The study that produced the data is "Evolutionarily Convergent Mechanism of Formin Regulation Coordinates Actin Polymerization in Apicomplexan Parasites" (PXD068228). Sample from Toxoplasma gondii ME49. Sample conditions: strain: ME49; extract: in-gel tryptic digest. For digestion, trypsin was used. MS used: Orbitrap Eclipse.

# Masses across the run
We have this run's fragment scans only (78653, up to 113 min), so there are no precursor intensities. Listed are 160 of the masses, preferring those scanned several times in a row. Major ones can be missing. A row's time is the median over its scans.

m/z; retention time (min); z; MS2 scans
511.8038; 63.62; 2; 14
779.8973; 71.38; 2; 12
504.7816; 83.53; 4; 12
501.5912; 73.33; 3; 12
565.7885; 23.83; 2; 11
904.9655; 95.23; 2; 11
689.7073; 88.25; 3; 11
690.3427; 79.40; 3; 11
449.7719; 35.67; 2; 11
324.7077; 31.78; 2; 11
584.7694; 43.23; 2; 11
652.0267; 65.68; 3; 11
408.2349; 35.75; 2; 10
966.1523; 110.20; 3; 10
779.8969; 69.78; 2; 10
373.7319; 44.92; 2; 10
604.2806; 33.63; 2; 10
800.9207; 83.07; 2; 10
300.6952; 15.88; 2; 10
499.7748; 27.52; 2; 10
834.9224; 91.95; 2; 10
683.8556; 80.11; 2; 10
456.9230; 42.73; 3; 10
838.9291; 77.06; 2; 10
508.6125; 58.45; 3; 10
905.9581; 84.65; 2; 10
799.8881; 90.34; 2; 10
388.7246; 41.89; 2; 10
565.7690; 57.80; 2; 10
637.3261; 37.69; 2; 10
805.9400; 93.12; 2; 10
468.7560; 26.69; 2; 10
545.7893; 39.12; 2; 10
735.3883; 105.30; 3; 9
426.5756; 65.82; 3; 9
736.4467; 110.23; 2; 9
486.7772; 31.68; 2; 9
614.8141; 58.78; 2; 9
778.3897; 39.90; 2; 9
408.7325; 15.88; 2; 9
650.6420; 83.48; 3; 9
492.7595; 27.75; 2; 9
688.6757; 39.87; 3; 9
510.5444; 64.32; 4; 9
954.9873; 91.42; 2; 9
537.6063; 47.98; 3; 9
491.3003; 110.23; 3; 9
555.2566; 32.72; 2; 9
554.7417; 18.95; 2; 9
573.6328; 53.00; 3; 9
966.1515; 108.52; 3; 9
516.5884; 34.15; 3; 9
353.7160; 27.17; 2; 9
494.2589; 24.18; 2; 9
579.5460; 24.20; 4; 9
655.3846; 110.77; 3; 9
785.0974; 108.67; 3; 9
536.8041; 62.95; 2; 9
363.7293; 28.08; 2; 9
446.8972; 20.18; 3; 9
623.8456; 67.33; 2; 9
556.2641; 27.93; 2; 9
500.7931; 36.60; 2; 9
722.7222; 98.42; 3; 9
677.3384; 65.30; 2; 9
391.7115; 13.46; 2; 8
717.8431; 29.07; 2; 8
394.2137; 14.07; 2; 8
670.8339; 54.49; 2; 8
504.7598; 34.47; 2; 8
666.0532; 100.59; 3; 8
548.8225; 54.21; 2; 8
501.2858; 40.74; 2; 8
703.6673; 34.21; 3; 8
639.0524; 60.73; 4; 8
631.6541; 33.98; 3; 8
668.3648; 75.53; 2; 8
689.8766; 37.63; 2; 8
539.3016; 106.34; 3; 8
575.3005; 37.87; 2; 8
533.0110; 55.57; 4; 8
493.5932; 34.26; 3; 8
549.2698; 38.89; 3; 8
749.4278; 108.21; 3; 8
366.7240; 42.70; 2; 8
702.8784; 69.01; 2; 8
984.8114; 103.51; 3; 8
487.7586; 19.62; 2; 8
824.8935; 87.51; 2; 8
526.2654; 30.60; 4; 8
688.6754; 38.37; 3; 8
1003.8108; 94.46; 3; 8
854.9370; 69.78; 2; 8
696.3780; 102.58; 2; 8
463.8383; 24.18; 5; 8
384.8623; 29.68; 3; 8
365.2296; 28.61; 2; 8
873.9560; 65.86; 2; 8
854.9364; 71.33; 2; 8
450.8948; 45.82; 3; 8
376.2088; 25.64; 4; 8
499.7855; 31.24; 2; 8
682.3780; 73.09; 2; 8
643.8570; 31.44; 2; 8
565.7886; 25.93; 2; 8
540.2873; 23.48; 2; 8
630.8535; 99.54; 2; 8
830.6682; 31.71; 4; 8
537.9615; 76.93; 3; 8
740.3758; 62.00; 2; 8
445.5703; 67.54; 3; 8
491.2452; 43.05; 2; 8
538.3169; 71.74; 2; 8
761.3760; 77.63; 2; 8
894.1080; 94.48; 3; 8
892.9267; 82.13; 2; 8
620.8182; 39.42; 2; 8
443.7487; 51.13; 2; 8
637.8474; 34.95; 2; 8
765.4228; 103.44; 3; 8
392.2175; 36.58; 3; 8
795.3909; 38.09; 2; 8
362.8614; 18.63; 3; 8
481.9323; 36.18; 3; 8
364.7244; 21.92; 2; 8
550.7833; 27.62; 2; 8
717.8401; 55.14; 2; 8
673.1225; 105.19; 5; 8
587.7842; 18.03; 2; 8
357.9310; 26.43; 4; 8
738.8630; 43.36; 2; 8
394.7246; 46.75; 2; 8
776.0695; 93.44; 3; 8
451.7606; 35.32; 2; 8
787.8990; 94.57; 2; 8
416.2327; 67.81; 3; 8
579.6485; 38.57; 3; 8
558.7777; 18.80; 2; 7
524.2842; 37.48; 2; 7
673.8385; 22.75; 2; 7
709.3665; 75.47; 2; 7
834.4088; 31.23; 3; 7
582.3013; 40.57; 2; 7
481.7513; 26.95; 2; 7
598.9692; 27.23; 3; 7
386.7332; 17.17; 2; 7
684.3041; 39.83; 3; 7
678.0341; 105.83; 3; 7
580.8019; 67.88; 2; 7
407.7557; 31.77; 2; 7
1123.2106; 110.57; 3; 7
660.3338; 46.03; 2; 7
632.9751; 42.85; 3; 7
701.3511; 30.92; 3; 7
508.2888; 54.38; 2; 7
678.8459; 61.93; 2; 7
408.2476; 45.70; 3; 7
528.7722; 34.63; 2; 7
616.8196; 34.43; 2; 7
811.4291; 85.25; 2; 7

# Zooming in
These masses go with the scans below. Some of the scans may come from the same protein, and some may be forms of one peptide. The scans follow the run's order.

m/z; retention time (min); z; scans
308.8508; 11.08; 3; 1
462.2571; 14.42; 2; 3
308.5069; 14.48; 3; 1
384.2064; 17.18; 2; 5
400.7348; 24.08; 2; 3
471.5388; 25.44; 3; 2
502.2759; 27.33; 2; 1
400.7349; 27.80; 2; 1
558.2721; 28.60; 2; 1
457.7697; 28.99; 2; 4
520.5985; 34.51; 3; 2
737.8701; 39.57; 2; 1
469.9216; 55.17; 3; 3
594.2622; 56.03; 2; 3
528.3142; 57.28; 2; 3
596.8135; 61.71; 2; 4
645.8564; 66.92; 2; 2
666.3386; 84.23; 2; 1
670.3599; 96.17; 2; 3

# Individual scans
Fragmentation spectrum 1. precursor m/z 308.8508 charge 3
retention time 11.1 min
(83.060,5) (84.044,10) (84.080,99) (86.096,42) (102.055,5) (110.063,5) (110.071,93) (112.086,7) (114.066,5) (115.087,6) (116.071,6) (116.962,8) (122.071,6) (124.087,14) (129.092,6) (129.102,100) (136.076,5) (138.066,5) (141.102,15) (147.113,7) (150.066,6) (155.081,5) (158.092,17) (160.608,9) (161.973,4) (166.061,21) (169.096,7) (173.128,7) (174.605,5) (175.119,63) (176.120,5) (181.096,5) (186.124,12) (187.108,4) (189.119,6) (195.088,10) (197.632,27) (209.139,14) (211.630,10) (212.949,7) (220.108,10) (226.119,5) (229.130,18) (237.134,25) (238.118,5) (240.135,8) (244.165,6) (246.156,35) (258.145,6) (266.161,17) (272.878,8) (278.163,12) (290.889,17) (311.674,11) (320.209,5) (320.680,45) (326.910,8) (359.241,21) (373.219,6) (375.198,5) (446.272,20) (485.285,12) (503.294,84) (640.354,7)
First choice: GKVHGSLAR
P(correct): 0.99
Identified fragments: 175.119 = y1; 246.156 = y2; 359.241 = y3; 446.272 = y4; 503.294 = y5; 640.354 = y6; 320.680 = y6++; 186.124 = b2; 211.630 = b4++; 158.092 = y1-NH3; 229.130 = y2-NH3; 485.285 = y5-H2O; 311.674 = y6-H2O++; 169.096 = b2-NH3; 195.088 = int. HG; 209.139 = int. VH-CO; 237.134 = int. VH; 240.135 = int. GSL-H2O; 258.145 = int. GSL; 84.080 = K-NH3 immonium; 86.096 = L/I immonium; 110.071 = H immonium; 112.086 = R-NH3 immonium

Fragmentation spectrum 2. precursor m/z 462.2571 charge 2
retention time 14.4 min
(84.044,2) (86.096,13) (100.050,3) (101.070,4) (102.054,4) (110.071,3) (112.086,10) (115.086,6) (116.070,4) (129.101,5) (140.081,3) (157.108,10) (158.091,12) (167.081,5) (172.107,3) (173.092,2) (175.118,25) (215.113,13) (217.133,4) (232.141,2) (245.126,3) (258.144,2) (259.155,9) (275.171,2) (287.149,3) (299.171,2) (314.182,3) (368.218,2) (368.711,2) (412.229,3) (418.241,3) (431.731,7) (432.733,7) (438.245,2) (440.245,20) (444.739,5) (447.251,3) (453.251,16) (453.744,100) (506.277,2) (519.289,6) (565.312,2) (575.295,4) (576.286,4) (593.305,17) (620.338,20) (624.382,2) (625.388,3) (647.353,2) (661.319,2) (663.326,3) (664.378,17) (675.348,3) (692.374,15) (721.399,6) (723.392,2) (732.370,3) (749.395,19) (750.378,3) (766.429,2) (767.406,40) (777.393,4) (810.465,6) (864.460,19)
First choice: RFTTSVGR
P(correct): 0.99
Identified fragments: 175.118 = y1; 232.141 = y2; 418.241 = y4; 519.289 = y5; 620.338 = y6; 767.406 = y7; 506.277 = b4; 593.305 = b5; 692.374 = b6; 749.395 = b7; 157.108 = y1-H2O; 158.091 = y1-NH3; 215.113 = y2-NH3; 314.182 = y3-NH3; 750.378 = y7-NH3; 287.149 = b2-NH3; 245.126 = b4-NH3++; 575.295 = b5-H2O; 675.348 = b6-NH3; 732.370 = b7-NH3; 565.312 = a5; 664.378 = a6; 721.399 = a7; 453.251 = prec-H2O++; 453.744 = prec-NH3++; 112.086 = R-NH3 immonium

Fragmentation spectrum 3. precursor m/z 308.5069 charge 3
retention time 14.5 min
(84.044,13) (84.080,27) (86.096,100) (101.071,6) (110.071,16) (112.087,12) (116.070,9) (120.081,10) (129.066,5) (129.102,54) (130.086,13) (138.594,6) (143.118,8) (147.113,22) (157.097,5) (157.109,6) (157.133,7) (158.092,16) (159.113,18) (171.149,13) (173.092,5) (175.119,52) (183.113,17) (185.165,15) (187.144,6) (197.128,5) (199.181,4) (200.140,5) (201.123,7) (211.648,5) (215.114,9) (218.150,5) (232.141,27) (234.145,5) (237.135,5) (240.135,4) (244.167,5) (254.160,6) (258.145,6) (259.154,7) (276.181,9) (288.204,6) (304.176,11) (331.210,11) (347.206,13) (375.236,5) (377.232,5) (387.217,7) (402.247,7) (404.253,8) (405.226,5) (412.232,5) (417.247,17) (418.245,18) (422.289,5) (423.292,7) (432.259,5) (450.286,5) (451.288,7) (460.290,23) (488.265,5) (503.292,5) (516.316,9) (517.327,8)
The same neutral mass as scan 2, at another charge and at about the same time. Shared peaks include that scan's y1, y2 and y4.
First choice: RFTTSVGR
P(correct): 0.99
Identified fragments: 175.119 = y1; 232.141 = y2; 331.210 = y3; 418.245 = y4; 304.176 = b2; 405.226 = b3; 157.109 = y1-H2O; 158.092 = y1-NH3; 215.114 = y2-NH3; 387.217 = b3-H2O; 488.265 = b4-H2O; 276.181 = a2; 377.232 = a3; 112.087 = R-NH3 immonium; 120.081 = F immonium

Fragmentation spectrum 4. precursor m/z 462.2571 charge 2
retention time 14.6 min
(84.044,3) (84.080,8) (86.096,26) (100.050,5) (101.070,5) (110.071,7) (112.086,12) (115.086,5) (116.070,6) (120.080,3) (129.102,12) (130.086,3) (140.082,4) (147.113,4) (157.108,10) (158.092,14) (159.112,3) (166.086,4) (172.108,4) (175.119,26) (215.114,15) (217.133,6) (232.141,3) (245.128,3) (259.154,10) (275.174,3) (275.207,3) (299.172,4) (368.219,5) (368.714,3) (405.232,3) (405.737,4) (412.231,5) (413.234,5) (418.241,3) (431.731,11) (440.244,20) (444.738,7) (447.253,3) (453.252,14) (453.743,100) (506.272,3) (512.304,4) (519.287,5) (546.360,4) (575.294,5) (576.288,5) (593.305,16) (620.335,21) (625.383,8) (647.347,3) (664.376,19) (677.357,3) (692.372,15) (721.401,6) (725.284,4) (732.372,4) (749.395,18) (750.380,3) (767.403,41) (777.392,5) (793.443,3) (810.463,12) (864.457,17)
Same precursor as scan 2 and at about the same time. Shared peaks include scan 2's b6, b7, y1, y2, y4, y5, y6 and y7.
First choice: RFTTSVGR
P(correct): 0.99
Identified fragments: 175.119 = y1; 232.141 = y2; 418.241 = y4; 519.287 = y5; 620.335 = y6; 767.403 = y7; 506.272 = b4; 593.305 = b5; 692.372 = b6; 749.395 = b7; 157.108 = y1-H2O; 158.092 = y1-NH3; 215.114 = y2-NH3; 750.380 = y7-NH3; 245.128 = b4-NH3++; 575.294 = b5-H2O; 732.372 = b7-NH3; 664.376 = a6; 721.401 = a7; 453.252 = prec-H2O++; 453.743 = prec-NH3++; 112.086 = R-NH3 immonium; 120.080 = F immonium

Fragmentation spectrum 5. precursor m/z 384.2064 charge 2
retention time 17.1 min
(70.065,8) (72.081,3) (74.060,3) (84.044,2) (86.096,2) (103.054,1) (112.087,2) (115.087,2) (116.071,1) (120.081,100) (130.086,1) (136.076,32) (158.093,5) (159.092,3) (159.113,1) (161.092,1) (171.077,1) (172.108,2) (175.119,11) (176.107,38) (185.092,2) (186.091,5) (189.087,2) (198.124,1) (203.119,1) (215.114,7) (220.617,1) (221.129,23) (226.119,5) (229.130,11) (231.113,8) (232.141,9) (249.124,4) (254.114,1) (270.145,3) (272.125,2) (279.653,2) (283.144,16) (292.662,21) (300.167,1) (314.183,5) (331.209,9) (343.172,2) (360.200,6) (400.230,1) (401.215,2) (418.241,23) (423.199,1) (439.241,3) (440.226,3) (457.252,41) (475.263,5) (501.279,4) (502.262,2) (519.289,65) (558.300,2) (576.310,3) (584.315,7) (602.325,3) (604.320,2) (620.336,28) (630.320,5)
Relative to scan 3, this peptide measures about 156.10 Da lighter. The peaks in common include that scan's y1, y2, y3 and y4. Shifted by that mass: that scan's b3 to 249.124 (b2 here).
First choice: FTTSVGR
P(correct): 0.99
Identified fragments: 175.119 = y1; 232.141 = y2; 331.209 = y3; 418.241 = y4; 519.289 = y5; 620.336 = y6; 249.124 = b2; 158.093 = y1-NH3; 215.114 = y2-NH3; 314.183 = y3-NH3; 400.230 = y4-H2O; 401.215 = y4-NH3; 501.279 = y5-H2O; 502.262 = y5-NH3; 602.325 = y6-H2O; 231.113 = b2-H2O; 221.129 = a2; 161.092 = int. TS-CO; 171.077 = int. TS-H2O; 189.087 = int. TS; 72.081 = V immonium; 74.060 = T immonium; 112.087 = R-NH3 immonium; 120.081 = F immonium

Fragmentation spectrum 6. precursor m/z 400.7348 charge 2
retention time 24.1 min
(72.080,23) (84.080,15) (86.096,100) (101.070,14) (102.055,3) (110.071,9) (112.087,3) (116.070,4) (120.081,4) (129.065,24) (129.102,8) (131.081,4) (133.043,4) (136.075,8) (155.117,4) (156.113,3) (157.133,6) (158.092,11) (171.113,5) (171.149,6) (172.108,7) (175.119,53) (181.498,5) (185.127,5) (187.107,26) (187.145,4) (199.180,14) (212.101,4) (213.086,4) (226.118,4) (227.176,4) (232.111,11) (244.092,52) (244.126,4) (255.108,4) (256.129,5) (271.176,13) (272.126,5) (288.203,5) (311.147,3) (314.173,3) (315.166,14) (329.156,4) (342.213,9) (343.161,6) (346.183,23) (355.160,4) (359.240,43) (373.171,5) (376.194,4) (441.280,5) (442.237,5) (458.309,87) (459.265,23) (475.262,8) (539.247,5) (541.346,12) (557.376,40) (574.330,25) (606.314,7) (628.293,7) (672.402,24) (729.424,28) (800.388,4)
First choice: ENVLGLR
P(correct): 0.25
Not ruled out: NLDVALR, probability 0.25; DAGVVLAR, probability 0.10
Identified fragments under the best match: 175.119 = y1; 288.203 = y2; 458.309 = y4; 557.376 = y5; 244.092 = b2; 343.161 = b3; 158.092 = y1-NH3; 271.176 = y2-NH3; 441.280 = y4-NH3; 102.055 = a1; 315.166 = a3; 171.113 = int. LG; 72.080 = V immonium; 86.096 = L/I immonium; 112.087 = R-NH3 immonium

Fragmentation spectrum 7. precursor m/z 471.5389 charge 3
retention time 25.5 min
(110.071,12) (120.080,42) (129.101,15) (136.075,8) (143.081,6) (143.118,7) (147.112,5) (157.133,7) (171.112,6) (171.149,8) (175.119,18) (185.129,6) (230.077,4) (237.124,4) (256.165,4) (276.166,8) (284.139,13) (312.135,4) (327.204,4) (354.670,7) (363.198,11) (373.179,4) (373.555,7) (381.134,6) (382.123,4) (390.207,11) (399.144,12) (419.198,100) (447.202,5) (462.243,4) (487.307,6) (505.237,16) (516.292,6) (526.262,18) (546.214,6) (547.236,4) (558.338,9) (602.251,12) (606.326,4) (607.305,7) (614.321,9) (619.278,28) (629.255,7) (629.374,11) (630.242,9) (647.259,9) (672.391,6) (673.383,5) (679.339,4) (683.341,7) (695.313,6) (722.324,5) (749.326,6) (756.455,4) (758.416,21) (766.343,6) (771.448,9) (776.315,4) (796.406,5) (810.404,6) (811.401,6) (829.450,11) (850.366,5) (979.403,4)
First choice: C(cam)THFTFNDNTR
P(correct): 0.99
Identified fragments: 175.119 = y1; 276.166 = y2; 390.207 = y3; 505.237 = y4; 619.278 = y5; 766.343 = y6; 399.144 = b3; 546.214 = b4; 647.259 = b5; 373.179 = y3-NH3; 602.251 = y5-NH3; 749.326 = y6-NH3; 850.366 = y7-NH3; 381.134 = b3-H2O; 629.255 = b5-H2O; 776.315 = b6-H2O; 110.071 = H immonium; 120.080 = F immonium

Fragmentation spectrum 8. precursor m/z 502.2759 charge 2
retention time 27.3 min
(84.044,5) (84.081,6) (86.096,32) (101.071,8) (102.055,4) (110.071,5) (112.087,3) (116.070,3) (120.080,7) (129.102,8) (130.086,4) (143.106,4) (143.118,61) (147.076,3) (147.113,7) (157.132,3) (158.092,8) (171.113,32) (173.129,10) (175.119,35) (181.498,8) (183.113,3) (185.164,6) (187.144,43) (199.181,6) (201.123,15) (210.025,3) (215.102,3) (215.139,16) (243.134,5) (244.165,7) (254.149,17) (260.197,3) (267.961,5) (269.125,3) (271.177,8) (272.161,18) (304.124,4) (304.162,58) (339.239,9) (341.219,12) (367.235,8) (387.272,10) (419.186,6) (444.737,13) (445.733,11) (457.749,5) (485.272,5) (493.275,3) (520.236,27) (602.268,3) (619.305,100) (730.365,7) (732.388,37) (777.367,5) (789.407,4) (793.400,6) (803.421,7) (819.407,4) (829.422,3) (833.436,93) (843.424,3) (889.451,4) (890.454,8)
First choice: AVTIVTDER
P(correct): 0.99
Identified fragments: 175.119 = y1; 304.162 = y2; 419.186 = y3; 520.236 = y4; 619.305 = y5; 732.388 = y6; 833.436 = y7; 171.113 = b2; 272.161 = b3; 829.422 = b8; 158.092 = y1-NH3; 457.749 = y8-H2O++; 254.149 = b3-H2O; 367.235 = b4-H2O; 143.118 = a2; 244.165 = a3; 173.129 = int. VT-CO; 183.113 = int. VT-H2O; 187.144 = int. TI-CO; 201.123 = int. VT; 215.139 = int. TI; 84.044 = E-H2O immonium; 86.096 = L/I immonium; 102.055 = E immonium; 112.087 = R-NH3 immonium

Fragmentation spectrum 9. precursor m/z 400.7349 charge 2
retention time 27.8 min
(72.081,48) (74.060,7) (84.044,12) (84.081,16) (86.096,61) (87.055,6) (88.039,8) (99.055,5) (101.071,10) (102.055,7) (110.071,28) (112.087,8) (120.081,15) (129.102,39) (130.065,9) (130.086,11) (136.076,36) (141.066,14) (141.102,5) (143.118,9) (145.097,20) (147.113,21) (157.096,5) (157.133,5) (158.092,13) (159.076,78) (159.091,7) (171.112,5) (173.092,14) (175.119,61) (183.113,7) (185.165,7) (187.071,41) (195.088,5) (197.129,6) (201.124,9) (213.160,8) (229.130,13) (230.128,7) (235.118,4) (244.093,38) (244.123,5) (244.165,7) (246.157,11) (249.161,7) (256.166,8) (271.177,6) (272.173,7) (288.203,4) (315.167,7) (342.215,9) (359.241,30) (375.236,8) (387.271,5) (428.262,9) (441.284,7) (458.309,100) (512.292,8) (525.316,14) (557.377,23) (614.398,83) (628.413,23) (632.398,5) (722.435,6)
First choice: DAGVVLAR
P(correct): 0.99
Identified fragments: 175.119 = y1; 246.157 = y2; 359.241 = y3; 458.309 = y4; 557.377 = y5; 614.398 = y6; 187.071 = b2; 244.093 = b3; 158.092 = y1-NH3; 229.130 = y2-NH3; 342.215 = y3-NH3; 441.284 = y4-NH3; 88.039 = a1; 159.076 = a2; 129.102 = int. GV-CO; 157.096 = int. GV; 185.165 = int. VL-CO; 213.160 = int. VL; 256.166 = int. GVV; 72.081 = V immonium; 86.096 = L/I immonium; 112.087 = R-NH3 immonium

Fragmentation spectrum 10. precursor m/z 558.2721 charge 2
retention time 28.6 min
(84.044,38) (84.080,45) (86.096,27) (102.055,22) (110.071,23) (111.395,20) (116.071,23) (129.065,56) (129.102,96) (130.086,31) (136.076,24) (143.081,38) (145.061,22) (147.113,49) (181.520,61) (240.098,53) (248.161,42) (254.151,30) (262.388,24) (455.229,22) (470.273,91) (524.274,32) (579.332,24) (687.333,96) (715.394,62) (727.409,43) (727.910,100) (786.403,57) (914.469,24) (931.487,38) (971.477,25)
First choice: GSGQVYFETK
P(correct): 0.99
Identified fragments: 147.113 = y1; 248.161 = y2; 524.274 = y4; 687.333 = y5; 786.403 = y6; 914.469 = y7; 971.477 = y8; 145.061 = b2; 129.102 = y1-H2O; 130.086 = y1-NH3; 84.044 = E-H2O immonium; 84.080 = K-NH3 immonium; 102.055 = E immonium; 136.076 = Y immonium

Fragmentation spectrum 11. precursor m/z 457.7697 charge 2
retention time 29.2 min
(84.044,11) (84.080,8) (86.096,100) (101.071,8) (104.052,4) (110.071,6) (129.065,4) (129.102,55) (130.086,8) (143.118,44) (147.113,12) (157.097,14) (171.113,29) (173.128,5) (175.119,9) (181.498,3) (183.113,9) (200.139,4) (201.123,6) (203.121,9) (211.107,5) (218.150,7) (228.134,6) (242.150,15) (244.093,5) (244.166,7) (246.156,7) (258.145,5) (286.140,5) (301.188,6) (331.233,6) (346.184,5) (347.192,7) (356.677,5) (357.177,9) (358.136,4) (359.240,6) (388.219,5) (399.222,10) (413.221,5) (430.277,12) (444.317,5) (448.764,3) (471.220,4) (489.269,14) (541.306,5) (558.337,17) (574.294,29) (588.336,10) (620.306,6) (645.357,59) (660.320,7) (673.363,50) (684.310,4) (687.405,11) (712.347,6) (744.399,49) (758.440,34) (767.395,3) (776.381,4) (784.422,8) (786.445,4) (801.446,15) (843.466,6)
First choice: GVLGVTSGPK
P(correct): 0.99
Identified fragments: 147.113 = y1; 244.166 = y2; 301.188 = y3; 388.219 = y4; 489.269 = y5; 588.336 = y6; 645.357 = y7; 758.440 = y8; 157.097 = b2; 130.086 = y1-NH3; 129.102 = a2; 448.764 = prec-H2O++; 258.145 = int. GVT; 84.080 = K-NH3 immonium; 86.096 = L/I immonium

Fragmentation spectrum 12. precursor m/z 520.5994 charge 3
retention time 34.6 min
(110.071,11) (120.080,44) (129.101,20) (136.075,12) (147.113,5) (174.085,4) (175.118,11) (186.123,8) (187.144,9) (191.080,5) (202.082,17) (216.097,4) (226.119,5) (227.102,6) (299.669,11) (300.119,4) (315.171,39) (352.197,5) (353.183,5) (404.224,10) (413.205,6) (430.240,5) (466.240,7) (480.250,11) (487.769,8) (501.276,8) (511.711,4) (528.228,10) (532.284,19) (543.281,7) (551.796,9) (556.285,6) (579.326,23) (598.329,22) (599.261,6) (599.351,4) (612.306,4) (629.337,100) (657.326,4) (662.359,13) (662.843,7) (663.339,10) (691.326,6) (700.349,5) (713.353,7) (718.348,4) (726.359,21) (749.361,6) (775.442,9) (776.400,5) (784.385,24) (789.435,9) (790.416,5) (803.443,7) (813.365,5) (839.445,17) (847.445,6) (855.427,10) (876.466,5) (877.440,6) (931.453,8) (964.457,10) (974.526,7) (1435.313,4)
First choice: GKPSDLDAFPQQTR
P(correct): 0.99
Identified fragments: 175.118 = y1; 404.224 = y3; 532.284 = y4; 629.337 = y5; 315.171 = y5++; 776.400 = y6; 847.445 = y7; 186.123 = b2; 598.329 = b6; 299.669 = b6++; 713.353 = b7; 784.385 = b8; 931.453 = b9; 612.306 = y5-NH3; 352.197 = b4-H2O; 353.183 = b4-NH3; 226.119 = int. PQ; 300.119 = int. PSD; 413.205 = int. PSDL; 528.228 = int. PSDLD; 120.080 = F immonium

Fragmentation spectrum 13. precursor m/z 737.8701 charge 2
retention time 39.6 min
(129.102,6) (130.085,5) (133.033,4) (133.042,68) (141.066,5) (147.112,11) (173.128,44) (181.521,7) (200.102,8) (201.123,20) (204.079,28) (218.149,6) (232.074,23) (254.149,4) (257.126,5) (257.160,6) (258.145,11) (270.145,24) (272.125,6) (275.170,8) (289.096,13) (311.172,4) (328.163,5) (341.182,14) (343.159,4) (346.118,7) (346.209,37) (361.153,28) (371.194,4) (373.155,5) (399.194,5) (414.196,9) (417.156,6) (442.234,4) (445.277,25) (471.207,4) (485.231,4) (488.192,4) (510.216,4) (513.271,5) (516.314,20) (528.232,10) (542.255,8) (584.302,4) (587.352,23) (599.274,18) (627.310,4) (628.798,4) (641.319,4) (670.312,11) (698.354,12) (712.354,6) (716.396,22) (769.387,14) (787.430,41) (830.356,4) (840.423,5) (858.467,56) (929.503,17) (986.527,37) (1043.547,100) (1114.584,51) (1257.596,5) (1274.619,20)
First choice: SLC(cam)AGGAAAEAAVAQK
P(correct): 0.99
Identified fragments: 147.112 = y1; 275.170 = y2; 346.209 = y3; 445.277 = y4; 516.314 = y5; 587.352 = y6; 716.396 = y7; 787.430 = y8; 858.467 = y9; 929.503 = y10; 986.527 = y11; 1043.547 = y12; 1114.584 = y13; 1274.619 = y14; 201.123 = b2; 361.153 = b3; 129.102 = y1-H2O; 130.085 = y1-NH3; 257.160 = y2-H2O; 258.145 = y2-NH3; 513.271 = y12-H2O++; 1257.596 = y14-NH3; 471.207 = b5-H2O; 173.128 = a2; 200.102 = int. AQ; 204.079 = int. C(cam)A-CO; 232.074 = int. C(cam)A; 257.126 = int. AGGA; 272.125 = int. AAE; 289.096 = int. C(cam)AG; 343.159 = int. AAAE; 346.118 = int. C(cam)AGG; 371.194 = int. EAAV; 133.042 = C(cam) immonium

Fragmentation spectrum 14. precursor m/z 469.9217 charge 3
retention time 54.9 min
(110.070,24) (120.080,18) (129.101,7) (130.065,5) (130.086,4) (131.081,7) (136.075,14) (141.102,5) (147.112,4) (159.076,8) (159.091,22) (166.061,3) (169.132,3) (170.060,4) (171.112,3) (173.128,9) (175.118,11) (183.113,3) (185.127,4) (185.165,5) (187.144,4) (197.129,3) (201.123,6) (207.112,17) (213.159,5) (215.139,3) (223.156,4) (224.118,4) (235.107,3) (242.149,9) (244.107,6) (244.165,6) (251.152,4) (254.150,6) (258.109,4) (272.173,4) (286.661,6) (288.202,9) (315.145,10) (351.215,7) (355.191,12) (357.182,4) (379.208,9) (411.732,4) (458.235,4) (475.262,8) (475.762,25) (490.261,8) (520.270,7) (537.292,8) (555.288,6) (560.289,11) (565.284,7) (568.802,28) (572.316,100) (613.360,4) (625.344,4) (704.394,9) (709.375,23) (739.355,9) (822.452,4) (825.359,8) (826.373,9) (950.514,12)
First choice: ASLWGALHPATQR
P(correct): 0.99
Identified fragments: 175.118 = y1; 475.262 = y4; 572.316 = y5; 286.661 = y5++; 709.375 = y6; 355.191 = y6++; 822.452 = y7; 411.732 = y7++; 950.514 = y9; 475.762 = y9++; 568.802 = y10++; 625.344 = y11++; 159.076 = b2; 458.235 = b4; 555.288 = y5-NH3; 560.289 = y10-NH3++; 254.150 = b3-H2O; 131.081 = a2; 244.165 = a3; 173.128 = int. SL-CO; 183.113 = int. SL-H2O; 185.127 = int. AL; 201.123 = int. SL; 223.156 = int. LH-CO; 242.149 = int. GAL; 244.107 = int. WG; 251.152 = int. LH; 315.145 = int. WGA; 379.208 = int. GALH; 110.070 = H immonium; 159.091 = W immonium

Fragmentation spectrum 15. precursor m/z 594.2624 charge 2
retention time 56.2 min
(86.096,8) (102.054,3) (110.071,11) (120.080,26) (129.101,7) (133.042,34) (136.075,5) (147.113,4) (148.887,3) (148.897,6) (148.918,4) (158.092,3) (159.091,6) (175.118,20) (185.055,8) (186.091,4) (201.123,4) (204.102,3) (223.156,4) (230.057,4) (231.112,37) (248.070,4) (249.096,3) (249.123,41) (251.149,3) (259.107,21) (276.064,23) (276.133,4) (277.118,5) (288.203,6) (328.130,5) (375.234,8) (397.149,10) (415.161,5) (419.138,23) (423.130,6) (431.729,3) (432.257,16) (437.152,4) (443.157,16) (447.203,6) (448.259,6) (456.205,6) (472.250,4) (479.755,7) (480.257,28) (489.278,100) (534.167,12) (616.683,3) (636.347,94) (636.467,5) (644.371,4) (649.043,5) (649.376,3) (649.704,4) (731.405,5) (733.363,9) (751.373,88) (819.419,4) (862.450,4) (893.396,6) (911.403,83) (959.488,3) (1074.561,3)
First choice: EFC(cam)DFGGSIR
P(correct): 0.99
Identified fragments: 175.118 = y1; 288.203 = y2; 375.234 = y3; 432.257 = y4; 489.278 = y5; 636.347 = y6; 751.373 = y7; 911.403 = y8; 456.205 = y8++; 277.118 = b2; 437.152 = b3; 158.092 = y1-NH3; 472.250 = y5-NH3; 733.363 = y7-H2O; 893.396 = y8-H2O; 447.203 = y8-H2O++; 259.107 = b2-H2O; 419.138 = b3-H2O; 534.167 = b4-H2O; 102.054 = a1; 249.123 = a2; 201.123 = int. SI; 248.070 = int. C(cam)D-CO; 276.064 = int. C(cam)D; 423.130 = int. FC(cam)D; 86.096 = L/I immonium; 120.080 = F immonium; 133.042 = C(cam) immonium

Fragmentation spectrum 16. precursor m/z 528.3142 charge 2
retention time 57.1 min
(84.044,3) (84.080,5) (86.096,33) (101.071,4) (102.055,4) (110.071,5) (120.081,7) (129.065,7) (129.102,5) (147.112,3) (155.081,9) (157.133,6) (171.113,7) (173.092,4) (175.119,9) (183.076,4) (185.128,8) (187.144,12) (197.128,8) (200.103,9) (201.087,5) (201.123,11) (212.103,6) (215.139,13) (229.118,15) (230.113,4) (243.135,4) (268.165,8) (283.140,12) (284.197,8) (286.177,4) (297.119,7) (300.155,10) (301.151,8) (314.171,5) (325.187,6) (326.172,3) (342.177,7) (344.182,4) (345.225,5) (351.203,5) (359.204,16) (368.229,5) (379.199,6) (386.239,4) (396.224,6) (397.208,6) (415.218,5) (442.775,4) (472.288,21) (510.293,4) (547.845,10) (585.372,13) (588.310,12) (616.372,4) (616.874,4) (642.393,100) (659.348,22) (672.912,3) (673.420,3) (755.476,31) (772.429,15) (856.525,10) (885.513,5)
First choice: AGATLGILPSR
P(correct): 0.99
Identified fragments: 175.119 = y1; 359.204 = y3; 472.288 = y4; 585.372 = y5; 642.393 = y6; 755.476 = y7; 856.525 = y8; 129.065 = b2; 200.103 = b3; 301.151 = b4; 342.177 = y3-NH3; 283.140 = b4-H2O; 396.224 = b5-H2O; 101.071 = a2; 155.081 = int. AT-H2O; 171.113 = int. LG; 173.092 = int. AT; 187.144 = int. TL-CO; 197.128 = int. TL-H2O; 212.103 = int. GAT-H2O; 215.139 = int. TL; 230.113 = int. GAT; 268.165 = int. ATL-H2O; 284.197 = int. LGI; 286.177 = int. ATL; 86.096 = L/I immonium

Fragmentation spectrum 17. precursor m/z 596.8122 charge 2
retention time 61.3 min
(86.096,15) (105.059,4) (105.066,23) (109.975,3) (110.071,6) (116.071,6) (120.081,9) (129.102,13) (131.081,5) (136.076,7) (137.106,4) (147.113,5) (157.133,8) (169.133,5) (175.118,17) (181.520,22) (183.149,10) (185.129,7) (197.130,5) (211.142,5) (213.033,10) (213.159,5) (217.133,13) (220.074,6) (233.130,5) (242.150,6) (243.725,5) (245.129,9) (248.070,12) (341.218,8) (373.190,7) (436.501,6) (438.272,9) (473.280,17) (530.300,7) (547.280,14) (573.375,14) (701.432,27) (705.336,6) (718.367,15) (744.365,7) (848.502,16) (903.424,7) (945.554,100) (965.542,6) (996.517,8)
First choice: SC(cam)PFQTALIR
P(correct): 0.99
Identified fragments: 175.118 = y1; 573.375 = y5; 701.432 = y6; 848.502 = y7; 945.554 = y8; 473.280 = y8++; 248.070 = b2; 220.074 = a2; 157.133 = int. AL-CO; 185.129 = int. AL; 217.133 = int. PF-CO; 245.129 = int. PF; 373.190 = int. PFQ; 86.096 = L/I immonium; 120.081 = F immonium

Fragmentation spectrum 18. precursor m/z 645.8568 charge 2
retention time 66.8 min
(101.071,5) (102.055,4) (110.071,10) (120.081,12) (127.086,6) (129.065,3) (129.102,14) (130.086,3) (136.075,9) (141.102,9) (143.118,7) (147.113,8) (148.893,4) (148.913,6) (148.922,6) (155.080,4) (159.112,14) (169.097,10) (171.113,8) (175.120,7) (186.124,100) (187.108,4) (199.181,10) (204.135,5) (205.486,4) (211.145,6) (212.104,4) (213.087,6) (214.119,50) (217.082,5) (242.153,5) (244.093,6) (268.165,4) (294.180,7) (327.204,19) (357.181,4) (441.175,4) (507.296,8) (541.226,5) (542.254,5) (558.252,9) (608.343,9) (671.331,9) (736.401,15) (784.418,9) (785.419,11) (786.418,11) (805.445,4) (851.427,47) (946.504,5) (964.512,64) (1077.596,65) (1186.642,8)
First choice: NVIIDQTNVFK
P(correct): 0.99
Identified fragments: 147.113 = y1; 294.180 = y2; 507.296 = y4; 608.343 = y5; 736.401 = y6; 851.427 = y7; 964.512 = y8; 1077.596 = y9; 214.119 = b2; 327.204 = b3; 784.418 = b7; 129.102 = y1-H2O; 130.086 = y1-NH3; 946.504 = y8-H2O; 186.124 = a2; 244.093 = int. DQ; 101.071 = Q immonium; 120.081 = F immonium

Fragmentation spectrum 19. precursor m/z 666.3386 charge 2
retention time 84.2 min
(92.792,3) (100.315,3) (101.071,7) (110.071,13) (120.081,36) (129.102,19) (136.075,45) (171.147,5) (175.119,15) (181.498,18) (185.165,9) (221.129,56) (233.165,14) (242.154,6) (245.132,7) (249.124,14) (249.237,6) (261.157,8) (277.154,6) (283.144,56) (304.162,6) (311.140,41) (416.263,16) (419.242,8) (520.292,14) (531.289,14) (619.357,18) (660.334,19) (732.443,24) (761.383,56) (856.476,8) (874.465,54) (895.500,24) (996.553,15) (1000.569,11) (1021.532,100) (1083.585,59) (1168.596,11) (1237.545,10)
First choice: YFFLTEDLQR
P(correct): 0.99
Identified fragments: 175.119 = y1; 416.263 = y3; 531.289 = y4; 660.334 = y5; 761.383 = y6; 874.465 = y7; 1021.532 = y8; 1168.596 = y9; 311.140 = b2; 283.144 = a2; 101.071 = Q immonium; 120.081 = F immonium; 136.075 = Y immonium
Looks chimeric with: TFSTYLVTFPR (2+), giving 249.124 = b2; 419.242 = y3; 520.292 = y4; 619.357 = y5; 732.443 = y6; 895.500 = y7; 996.553 = y8; 1083.585 = y9

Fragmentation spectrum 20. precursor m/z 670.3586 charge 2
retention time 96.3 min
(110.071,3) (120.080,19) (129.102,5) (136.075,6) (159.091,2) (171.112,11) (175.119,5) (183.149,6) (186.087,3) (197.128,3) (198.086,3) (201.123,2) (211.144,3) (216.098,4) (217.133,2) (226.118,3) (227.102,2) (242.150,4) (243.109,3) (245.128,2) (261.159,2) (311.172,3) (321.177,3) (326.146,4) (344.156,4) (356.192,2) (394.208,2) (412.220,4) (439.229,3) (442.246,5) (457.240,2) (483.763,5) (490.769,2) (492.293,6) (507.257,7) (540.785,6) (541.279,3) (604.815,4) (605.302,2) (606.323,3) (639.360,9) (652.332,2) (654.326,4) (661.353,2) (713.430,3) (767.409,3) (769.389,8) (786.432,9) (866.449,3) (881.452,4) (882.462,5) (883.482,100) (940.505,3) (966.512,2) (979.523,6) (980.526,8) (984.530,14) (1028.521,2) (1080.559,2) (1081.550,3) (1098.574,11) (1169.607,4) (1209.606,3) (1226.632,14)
First choice: IGANTPFFGFLR
P(correct): 0.90
Identified fragments: 175.119 = y1; 492.293 = y4; 639.360 = y5; 786.432 = y6; 883.482 = y7; 442.246 = y7++; 984.530 = y8; 1098.574 = y9; 1169.607 = y10; 1226.632 = y11; 171.112 = b2; 242.150 = b3; 356.192 = b4; 457.240 = b5; 866.449 = y7-NH3; 966.512 = y8-H2O; 483.763 = y8-H2O++; 1080.559 = y9-H2O; 1081.550 = y9-NH3; 540.785 = y9-H2O++; 541.279 = y9-NH3++; 1209.606 = y11-NH3; 604.815 = y11-H2O++; 605.302 = y11-NH3++; 439.229 = b5-H2O; 661.353 = prec-H2O++; 186.087 = int. AN; 198.086 = int. NT-H2O; 216.098 = int. NT; 217.133 = int. PF-CO; 243.109 = int. GAN; 245.128 = int. PF; 261.159 = int. FL; 344.156 = int. GANT; 120.080 = F immonium

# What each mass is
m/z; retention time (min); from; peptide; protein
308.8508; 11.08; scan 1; GKVHGSLAR; RPS30
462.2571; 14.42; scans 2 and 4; RFTTSVGR; RPS30
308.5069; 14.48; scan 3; RFTTSVGR; RPS30
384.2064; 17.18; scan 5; FTTSVGR; RPS30
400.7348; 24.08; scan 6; ENVLGLR (only a guess); -
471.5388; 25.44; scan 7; C(cam)THFTFNDNTR; MIC4
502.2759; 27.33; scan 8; AVTIVTDER; SPRY domain-containing protein (S8GHT0)
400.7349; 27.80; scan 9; DAGVVLAR; Uncharacterized protein (S8F063)
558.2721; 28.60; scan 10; GSGQVYFETK; SPRY domain-containing protein (S8GHT0)
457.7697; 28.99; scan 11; GVLGVTSGPK; MIC4
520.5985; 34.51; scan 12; GKPSDLDAFPQQTR; Bax inhibitor 1, related protein (S8F3E8)
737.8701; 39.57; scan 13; SLC(cam)AGGAAAEAAVAQK; Cytosolic Fe-S cluster assembly factor NUBP1 homolog (A0A125YQ56)
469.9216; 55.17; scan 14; ASLWGALHPATQR; Bax inhibitor 1, related protein (S8F3E8)
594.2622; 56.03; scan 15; EFC(cam)DFGGSIR; MIC4
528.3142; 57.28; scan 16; AGATLGILPSR; Bax inhibitor 1, related protein (S8F3E8)
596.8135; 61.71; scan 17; SC(cam)PFQTALIR; Cytosolic Fe-S cluster assembly factor NUBP1 homolog (A0A125YQ56)
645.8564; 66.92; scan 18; NVIIDQTNVFK; SPRY domain-containing protein (S8GHT0)
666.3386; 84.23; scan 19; YFFLTEDLQR; Uncharacterized protein (S8F063)
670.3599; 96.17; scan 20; IGANTPFFGFLR; Uncharacterized protein (S8F063)

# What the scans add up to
- Scans 1, 2, 3, 4 and 5: 3 peptides of 40S ribosomal protein S30 (RPS30, A0A125YL32). These scans cover residues 2-10 and 43-50 of its 59 residues.
- Scans 7, 11 and 15: 3 peptides of Micronemal protein 4 (MIC4, Q9XZH7). These scans cover residues 202-211, 267-277 and 378-387 of its 580 residues.
- Scans 8, 10 and 18: 3 peptides of SPRY domain-containing protein (TGME49_290270, S8GHT0). These scans cover residues 104-113, 351-361 and 379-387 of its 642 residues.
- Scans 9, 19 and 20: 3 peptides of Uncharacterized protein (TGME49_229740, S8F063). These scans cover residues 312-321, 386-393 and 507-518 of its 547 residues.
- Scans 12, 14 and 16: 3 peptides of Bax inhibitor 1, related protein (TGME49_255895, S8F3E8). These scans cover residues 275-285, 429-441 and 522-535 of its 556 residues.
- Scans 13 and 17: 2 peptides of Cytosolic Fe-S cluster assembly factor NUBP1 homolog (TGME49_280730, A0A125YQ56). These scans cover residues 41-50 and 133-148 of its 415 residues.